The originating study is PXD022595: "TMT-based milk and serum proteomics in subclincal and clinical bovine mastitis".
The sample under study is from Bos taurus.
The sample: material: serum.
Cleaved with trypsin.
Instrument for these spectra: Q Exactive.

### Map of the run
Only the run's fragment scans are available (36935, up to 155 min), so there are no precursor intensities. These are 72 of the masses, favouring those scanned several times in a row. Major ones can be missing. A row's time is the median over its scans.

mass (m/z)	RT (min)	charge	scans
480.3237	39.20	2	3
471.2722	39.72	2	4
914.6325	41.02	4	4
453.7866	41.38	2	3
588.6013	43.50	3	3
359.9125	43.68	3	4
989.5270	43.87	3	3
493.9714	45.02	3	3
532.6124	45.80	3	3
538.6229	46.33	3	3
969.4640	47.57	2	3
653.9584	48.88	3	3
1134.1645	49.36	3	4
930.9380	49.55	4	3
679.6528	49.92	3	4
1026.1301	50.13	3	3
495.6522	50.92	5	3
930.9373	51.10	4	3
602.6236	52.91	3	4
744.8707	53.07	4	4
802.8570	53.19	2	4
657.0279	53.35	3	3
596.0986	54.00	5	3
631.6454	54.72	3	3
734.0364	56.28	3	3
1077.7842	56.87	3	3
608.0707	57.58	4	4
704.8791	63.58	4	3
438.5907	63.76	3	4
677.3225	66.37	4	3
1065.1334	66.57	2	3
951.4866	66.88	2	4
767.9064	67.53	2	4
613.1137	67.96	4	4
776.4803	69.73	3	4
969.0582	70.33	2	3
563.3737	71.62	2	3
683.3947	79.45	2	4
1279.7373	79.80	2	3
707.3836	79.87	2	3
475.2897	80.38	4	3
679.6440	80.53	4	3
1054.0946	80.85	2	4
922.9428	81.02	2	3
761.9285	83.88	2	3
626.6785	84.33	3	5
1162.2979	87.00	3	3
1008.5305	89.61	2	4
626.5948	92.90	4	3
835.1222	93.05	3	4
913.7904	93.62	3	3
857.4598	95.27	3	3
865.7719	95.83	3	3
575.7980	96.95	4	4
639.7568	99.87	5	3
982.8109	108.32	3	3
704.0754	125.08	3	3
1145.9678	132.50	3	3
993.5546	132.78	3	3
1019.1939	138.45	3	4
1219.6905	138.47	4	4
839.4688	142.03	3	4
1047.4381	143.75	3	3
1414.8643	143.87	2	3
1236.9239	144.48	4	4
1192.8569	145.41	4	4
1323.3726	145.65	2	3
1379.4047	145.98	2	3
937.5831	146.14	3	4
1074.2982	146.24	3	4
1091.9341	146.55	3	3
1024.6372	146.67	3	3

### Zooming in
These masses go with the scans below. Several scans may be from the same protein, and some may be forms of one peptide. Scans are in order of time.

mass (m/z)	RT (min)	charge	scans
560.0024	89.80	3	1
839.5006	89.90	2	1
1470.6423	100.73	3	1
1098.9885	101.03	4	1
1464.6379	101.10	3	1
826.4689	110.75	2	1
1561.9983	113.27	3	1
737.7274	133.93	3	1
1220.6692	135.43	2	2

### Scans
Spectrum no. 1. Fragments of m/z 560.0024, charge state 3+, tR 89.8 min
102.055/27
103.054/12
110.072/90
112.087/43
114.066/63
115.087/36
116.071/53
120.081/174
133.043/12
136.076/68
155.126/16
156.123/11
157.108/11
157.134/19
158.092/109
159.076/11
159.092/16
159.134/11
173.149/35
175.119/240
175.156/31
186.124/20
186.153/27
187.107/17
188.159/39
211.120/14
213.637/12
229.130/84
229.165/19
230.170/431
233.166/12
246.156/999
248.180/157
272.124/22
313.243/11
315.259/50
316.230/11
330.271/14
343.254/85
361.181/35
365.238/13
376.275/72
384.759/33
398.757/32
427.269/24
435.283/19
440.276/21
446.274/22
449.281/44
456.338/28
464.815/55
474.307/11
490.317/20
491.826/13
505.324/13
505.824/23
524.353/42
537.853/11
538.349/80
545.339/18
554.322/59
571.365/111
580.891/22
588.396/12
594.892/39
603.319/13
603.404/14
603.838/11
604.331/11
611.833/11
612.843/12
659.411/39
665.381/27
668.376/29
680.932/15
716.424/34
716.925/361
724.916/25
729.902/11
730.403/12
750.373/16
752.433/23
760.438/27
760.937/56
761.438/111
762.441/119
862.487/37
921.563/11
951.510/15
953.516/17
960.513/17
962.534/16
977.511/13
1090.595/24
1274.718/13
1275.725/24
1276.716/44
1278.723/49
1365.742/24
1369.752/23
Possible identities:
- (+229.16)-LLDK(+229.16)FIEDAR [firm, 99%]
Source protein: Serpin A3-3 (SERPINA3-3, Q3ZEJ6) (or a close relative)
Fragment matches: y2 246.156 | whole tag 230.170 | b8++ 716.925 | y1 175.119 | immonium F 120.081 | b3 571.365 | y1-NH3 158.092 | b1 343.254 | y2-NH3 229.130 | b5++ 538.349 | y7++ 554.322 | b4++ 464.815 | a1 315.259 | immonium R-NH3 112.087 | b7++ 659.411 | b6++ 594.892 | y3 361.181 | y9++ 668.376 | b2 456.338 | immonium E 102.055 | y6 750.373 | y8++ 611.833 | y1-H2O 157.108

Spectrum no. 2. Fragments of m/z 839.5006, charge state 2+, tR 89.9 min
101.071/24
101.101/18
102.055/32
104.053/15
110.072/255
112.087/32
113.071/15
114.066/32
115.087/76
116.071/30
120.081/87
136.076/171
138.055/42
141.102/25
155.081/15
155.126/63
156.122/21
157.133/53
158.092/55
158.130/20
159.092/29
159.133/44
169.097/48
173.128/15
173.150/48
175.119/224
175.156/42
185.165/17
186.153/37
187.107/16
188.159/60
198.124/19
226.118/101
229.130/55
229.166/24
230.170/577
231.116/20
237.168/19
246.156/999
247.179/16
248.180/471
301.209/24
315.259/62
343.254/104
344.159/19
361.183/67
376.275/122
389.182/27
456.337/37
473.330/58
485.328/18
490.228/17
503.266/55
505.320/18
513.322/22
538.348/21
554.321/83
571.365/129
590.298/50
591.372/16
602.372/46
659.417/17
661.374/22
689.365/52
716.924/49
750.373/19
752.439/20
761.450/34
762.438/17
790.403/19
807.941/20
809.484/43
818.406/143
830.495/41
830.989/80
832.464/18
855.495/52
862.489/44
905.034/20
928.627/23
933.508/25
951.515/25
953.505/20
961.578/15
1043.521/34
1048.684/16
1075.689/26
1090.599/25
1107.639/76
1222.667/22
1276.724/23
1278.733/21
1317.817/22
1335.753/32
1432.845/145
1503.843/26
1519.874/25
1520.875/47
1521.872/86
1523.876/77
Same neutral mass as scan 1, at another charge and at about the same time. Shared peaks include scan 1's b5++, b7++, b8++, y1, y2, y3, y6 and y7++.
Possible identities:
- (+229.16)-LLDK(+229.16)FIEDAR [firm, 99%]
Source protein: Serpin A3-3 (SERPINA3-3, Q3ZEJ6) (or a close relative)
Fragment matches: y2 246.156 | whole tag 230.170 | y1 175.119 | b8 1432.845 | b3 571.365 | b1 343.254 | immonium F 120.081 | y7++ 554.321 | p-NH3++ 830.989 | y7 1107.639 | y3 361.183 | a1 315.259 | y2-NH3 229.130 | y1-NH3 158.092 | b8++ 716.924 | p-H2O++ 830.495 | b2 456.337 | immonium E 102.055 | immonium R-NH3 112.087 | y9 1335.753 | b5 1075.689 | y7-NH3 1090.599 | b4 928.627 | b7 1317.817 | y8 1222.667 | b5++ 538.348 | b9++ 752.439 | y6 750.373 | y3-NH3 344.159 | y4 490.228 | b7++ 659.417

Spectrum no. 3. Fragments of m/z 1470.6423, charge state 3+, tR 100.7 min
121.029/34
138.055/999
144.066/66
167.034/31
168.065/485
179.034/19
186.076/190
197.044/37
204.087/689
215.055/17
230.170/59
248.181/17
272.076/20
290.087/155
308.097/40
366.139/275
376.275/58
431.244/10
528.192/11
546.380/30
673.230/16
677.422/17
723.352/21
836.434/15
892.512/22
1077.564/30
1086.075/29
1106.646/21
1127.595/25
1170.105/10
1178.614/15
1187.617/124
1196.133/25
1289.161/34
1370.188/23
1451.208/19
Possible identities:
- (+229.16)-SNYELN(+2236.76)DTLSQMGIK(+229.16) via the M+2 peak [good, 90%]
Source protein: Serpin A3-3 (SERPINA3-3, Q3ZEJ6) (or a close relative)
Fragment matches: HexNAc fragment 138.055 | HexNAc 204.087 | HexNAc-2H2O 168.065 | HexHexNAc 366.139 | HexNAc-H2O 186.076 | NeuGc-H2O 290.087 | Y1++ 1187.617 | HexNAc fragment 144.066 | whole tag 230.170 | y1 376.275 | NeuGc 308.097 | Y2++ 1289.161 | y3 546.380 | Y0++ 1086.075 | Y3++ 1370.188 | y6 892.512 | b4 723.352 | y8 1106.646 | Y4++ 1451.208 | y4 677.422 | b5 836.434 | Hex2HexNAc 528.192 | b2 431.244

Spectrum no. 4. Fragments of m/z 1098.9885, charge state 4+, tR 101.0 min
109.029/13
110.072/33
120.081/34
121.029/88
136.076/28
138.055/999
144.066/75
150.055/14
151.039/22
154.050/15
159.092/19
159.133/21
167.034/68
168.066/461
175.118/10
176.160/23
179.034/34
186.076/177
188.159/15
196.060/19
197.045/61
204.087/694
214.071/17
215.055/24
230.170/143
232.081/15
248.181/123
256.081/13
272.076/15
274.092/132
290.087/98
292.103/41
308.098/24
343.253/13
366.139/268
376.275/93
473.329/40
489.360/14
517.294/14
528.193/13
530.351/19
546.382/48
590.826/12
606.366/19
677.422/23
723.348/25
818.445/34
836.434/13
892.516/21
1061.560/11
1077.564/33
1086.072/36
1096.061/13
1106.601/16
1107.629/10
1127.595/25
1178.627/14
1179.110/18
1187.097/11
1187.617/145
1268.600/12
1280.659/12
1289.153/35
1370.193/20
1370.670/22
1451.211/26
Possible identities:
- (+229.16)-SNYELN(+2220.77)DTLSQMGIK(+229.16) via the M+1 peak [good, 90%]
Source protein: Serpin A3-3 (SERPINA3-3, Q3ZEJ6) (or a close relative)
Fragment matches: HexNAc fragment 138.055 | HexNAc 204.087 | HexNAc-2H2O 168.066 | HexHexNAc 366.139 | HexNAc-H2O 186.076 | Y1++ 1187.617 | whole tag 230.170 | NeuAc-H2O 274.092 | NeuGc-H2O 290.087 | y1 376.275 | HexNAc fragment 144.066 | y3 546.382 | NeuAc 292.103 | Y0++ 1086.072 | Y2++ 1289.153 | immonium Y 136.076 | Y4++ 1451.211 | b4 723.348 | NeuGc 308.098 | y4 677.422 | y6 892.516 | Y3++ 1370.193 | y2 489.360 | b5 836.434 | Hex2HexNAc 528.193

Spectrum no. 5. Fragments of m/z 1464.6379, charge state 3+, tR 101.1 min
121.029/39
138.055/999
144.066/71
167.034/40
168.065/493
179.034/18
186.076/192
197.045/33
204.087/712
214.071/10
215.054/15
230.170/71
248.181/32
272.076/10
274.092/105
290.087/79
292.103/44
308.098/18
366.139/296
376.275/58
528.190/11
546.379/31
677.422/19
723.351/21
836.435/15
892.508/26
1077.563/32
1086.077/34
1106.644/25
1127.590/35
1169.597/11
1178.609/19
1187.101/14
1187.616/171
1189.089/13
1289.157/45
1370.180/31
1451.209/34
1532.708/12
Possible identities:
- (+229.16)-SNYELN(+2220.77)DTLSQMGIK(+229.16) [good, 90%]
Source protein: Serpin A3-3 (SERPINA3-3, Q3ZEJ6) (or a close relative)
Fragment matches: HexNAc fragment 138.055 | HexNAc 204.087 | HexNAc-2H2O 168.065 | HexHexNAc 366.139 | HexNAc-H2O 186.076 | Y1++ 1187.616 | NeuAc-H2O 274.092 | NeuGc-H2O 290.087 | HexNAc fragment 144.066 | whole tag 230.170 | y1 376.275 | Y2++ 1289.157 | NeuAc 292.103 | Y0++ 1086.077 | Y4++ 1451.209 | Y3++ 1370.180 | y3 546.379 | y6 892.508 | y8 1106.644 | b4 723.351 | y4 677.422 | NeuGc 308.098 | b5 836.435 | Hex2HexNAc 528.190

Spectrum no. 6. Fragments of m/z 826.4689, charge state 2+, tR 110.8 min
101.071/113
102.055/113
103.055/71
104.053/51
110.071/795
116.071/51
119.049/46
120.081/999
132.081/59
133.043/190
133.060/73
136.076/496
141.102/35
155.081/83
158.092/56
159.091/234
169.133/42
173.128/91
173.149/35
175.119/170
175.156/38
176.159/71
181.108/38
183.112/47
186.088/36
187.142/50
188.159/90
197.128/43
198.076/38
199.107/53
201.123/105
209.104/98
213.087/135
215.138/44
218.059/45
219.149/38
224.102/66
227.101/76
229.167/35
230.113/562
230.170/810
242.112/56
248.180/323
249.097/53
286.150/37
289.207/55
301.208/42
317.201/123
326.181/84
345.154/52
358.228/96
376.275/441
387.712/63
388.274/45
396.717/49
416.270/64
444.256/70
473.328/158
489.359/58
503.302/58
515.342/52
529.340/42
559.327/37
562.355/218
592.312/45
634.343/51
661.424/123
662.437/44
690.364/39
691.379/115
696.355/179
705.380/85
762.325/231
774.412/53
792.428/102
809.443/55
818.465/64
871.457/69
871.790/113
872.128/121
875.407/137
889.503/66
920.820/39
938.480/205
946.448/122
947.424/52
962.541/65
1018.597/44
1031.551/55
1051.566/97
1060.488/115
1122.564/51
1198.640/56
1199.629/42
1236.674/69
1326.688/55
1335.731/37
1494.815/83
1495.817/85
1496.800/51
Possible identities:
- (+229.16)-SVSMALAFLSLGAR [fair, 70%]
Source protein: Serpin A3-3 (SERPINA3-3, Q3ZEJ6) (or a close relative), if the peptide is right
Fragment matches: immonium F 120.081 | whole tag 230.170 | y1 175.119 | b1 317.201 | b5 705.380 | b10 1236.674 | b7 889.503 | b6 818.465 | b2 416.270 | b3 503.302 | y1-NH3 158.092 | a1 289.207 | b4 634.343 | immonium M 104.053 | a2 388.274 | y10 1018.597 | y3-NH3 286.150 | y13 1335.731

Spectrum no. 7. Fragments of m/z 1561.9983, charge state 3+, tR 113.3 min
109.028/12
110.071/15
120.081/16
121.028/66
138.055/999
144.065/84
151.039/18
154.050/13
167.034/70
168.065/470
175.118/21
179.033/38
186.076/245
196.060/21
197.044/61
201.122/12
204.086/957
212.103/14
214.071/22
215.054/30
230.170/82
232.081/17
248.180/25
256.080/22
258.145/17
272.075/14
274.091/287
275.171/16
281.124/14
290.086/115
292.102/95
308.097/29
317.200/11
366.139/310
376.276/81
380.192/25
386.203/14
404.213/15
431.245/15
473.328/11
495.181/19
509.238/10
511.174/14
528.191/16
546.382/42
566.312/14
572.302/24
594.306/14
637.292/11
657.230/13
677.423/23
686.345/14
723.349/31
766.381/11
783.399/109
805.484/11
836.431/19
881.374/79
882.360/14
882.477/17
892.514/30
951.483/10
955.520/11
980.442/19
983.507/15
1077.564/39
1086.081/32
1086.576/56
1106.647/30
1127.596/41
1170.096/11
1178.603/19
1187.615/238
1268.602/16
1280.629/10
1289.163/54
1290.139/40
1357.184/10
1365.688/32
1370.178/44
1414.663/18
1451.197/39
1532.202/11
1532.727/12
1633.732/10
Possible identities:
- (+229.16)-SNYELN(+2511.86)DTLSQMGIK(+229.16) via the M+1 peak [good, 90%]
Source protein: Serpin A3-3 (SERPINA3-3, Q3ZEJ6) (or a close relative)
Fragment matches: HexNAc fragment 138.055 | HexNAc 204.086 | HexNAc-2H2O 168.065 | HexHexNAc 366.139 | NeuAc-H2O 274.091 | HexNAc-H2O 186.076 | Y1++ 1187.615 | NeuGc-H2O 290.086 | NeuAc 292.102 | HexNAc fragment 144.065 | whole tag 230.170 | y1 376.276 | Y0++ M+1 1086.576 | Y2++ 1289.163 | Y3++ 1370.178 | y3 546.382 | Y4++ 1451.197 | Y0++ 1086.081 | b4 723.349 | y8 1106.647 | y6 892.514 | NeuGc 308.097 | y4 677.423 | b5 836.431 | Hex2HexNAc 528.191 | b2 431.245 | b3 594.306 | a3 566.312 | HexHexNAcNeuAc 657.230 | int(LS) 201.122 | y5 805.484 | b1 317.200

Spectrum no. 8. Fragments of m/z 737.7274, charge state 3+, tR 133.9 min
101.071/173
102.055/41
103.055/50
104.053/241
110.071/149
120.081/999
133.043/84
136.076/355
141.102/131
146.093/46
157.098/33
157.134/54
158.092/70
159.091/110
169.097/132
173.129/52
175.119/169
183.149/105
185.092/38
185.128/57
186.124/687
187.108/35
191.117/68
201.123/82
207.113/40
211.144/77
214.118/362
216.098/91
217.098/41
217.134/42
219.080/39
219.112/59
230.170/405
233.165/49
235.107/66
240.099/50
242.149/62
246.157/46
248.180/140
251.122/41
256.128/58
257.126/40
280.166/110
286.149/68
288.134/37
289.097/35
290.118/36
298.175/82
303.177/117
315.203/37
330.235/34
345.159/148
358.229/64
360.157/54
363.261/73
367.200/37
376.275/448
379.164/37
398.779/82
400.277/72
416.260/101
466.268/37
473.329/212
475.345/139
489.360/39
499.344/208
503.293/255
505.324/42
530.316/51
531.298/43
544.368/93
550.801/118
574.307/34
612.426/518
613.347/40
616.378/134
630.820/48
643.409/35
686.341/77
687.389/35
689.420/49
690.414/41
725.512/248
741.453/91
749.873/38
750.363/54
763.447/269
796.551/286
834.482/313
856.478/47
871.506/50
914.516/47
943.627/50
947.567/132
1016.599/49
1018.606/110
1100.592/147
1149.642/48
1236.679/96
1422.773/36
Possible identities:
- NVMFSPLSVSMALAFLSLGAR [firm, 99%]
Source protein: Serpin A3-3 (SERPINA3-3, Q3ZEJ6) (or a close relative)
Fragment matches: immonium F 120.081 | a2 186.124 | b2 214.118 | y8 834.482 | y7 763.447 | y5 503.293 | immonium M 104.053 | y1 175.119 | b3 345.159 | y6 616.378 | y9 947.567 | y3 303.177 | y10 1018.606 | int(SPL-H2O) 280.166 | y4 416.260 | y12 1236.679 | int(SPL) 298.175 | y1-NH3 158.092 | y3-NH3 286.149 | int(LGA) 242.149 | y11 1149.642 | y2 246.157 | int(SMA) 290.118 | y14 1422.773

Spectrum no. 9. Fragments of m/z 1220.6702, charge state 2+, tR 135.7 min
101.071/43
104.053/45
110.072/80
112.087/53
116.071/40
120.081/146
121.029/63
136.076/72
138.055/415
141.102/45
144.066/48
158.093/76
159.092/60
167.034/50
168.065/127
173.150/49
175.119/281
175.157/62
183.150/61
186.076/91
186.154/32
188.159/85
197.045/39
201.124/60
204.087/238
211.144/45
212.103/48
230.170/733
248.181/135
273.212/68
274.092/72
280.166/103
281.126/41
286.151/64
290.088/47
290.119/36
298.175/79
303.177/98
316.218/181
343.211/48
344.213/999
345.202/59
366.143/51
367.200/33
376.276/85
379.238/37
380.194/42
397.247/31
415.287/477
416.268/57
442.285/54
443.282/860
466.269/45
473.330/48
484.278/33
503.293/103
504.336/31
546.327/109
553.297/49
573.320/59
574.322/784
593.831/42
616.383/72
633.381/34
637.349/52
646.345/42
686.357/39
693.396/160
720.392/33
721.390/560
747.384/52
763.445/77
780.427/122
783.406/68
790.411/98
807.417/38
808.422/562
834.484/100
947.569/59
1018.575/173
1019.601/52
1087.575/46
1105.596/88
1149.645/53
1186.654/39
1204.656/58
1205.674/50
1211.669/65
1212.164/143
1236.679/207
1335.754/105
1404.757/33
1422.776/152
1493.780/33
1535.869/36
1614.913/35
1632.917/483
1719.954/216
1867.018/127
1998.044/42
Compared with scan 8, this peptide measures about 229.17 Da heavier. Recurring here: that scan's y5, y6, y7, y8, y9, y11, y12 and y14. Shifted by that mass: scan 8's b2 to 443.282, b3 to 574.322.
Possible identities:
- (+229.16)-NVMFSPLSVSMALAFLSLGAR [firm, 99%]
Source protein: Serpin A3-3 (SERPINA3-3, Q3ZEJ6) (or a close relative)
Fragment matches: b1 344.213 | b2 443.282 | b3 574.322 | whole tag 230.170 | b5 808.422 | b4 721.390 | y16 1632.917 | a2 415.287 | y1 175.119 | y17 1719.954 | y12 1236.679 | a1 316.218 | b7 1018.575 | a4 693.396 | y14 1422.776 | immonium F 120.081 | p-NH3++ 1212.164 | y18 1867.018 | a5 780.427 | a3 546.327 | y13 1335.754 | int(SPL-H2O) 280.166 | y5 503.293 | y8 834.484 | y3 303.177 | b5-H2O 790.411 | b8 1105.596 | int(SPL) 298.175 | y7 763.445 | y1-NH3 158.093 | y6 616.383 | p-H2O++ 1211.669 | y3-NH3 286.151 | int(PL-CO) 183.150 | int(LS) 201.124 | y9 947.569 | b9 1204.656 | y4 416.268 | immonium R-NH3 112.087 | y11 1149.645 | b8-H2O 1087.575 | immonium M 104.053 | int(PL) 211.144 | y19 1998.044 | b9-H2O 1186.654 | y15 1535.869 | int(SMA) 290.119 | y16-H2O 1614.913 | b12 1493.780 | int(PLSVS) 484.278 | y14-H2O 1404.757 | int(PLSV) 397.247

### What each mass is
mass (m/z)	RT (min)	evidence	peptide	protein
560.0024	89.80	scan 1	(+229.16)-LLDK(+229.16)FIEDAR	SERPINA3-3 (or a close relative)
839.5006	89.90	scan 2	(+229.16)-LLDK(+229.16)FIEDAR	SERPINA3-3 (or a close relative)
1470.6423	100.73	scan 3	(+229.16)-SNYELN(+2236.76)DTLSQMGIK(+229.16) via the M+2 peak	SERPINA3-3 (or a close relative)
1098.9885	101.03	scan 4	(+229.16)-SNYELN(+2220.77)DTLSQMGIK(+229.16) via the M+1 peak	SERPINA3-3 (or a close relative)
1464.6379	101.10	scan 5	(+229.16)-SNYELN(+2220.77)DTLSQMGIK(+229.16)	SERPINA3-3 (or a close relative)
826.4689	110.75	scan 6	(+229.16)-SVSMALAFLSLGAR (uncertain)	SERPINA3-3 (or a close relative), if the peptide is right
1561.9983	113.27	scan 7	(+229.16)-SNYELN(+2511.86)DTLSQMGIK(+229.16) via the M+1 peak	SERPINA3-3 (or a close relative)
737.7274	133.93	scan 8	NVMFSPLSVSMALAFLSLGAR	SERPINA3-3 (or a close relative)
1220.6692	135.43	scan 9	(+229.16)-NVMFSPLSVSMALAFLSLGAR	SERPINA3-3 (or a close relative)

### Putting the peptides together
- Scans 1, 2, 3, 4, 5, 7, 8 and 9: 3 peptides of Serpin A3-3 (SERPINA3-3, Q3ZEJ6). These scans cover residues 66-86, 143-152 and 313-327 of its 411 residues. Each could also come from a close relative. Scan 6 may belong here too.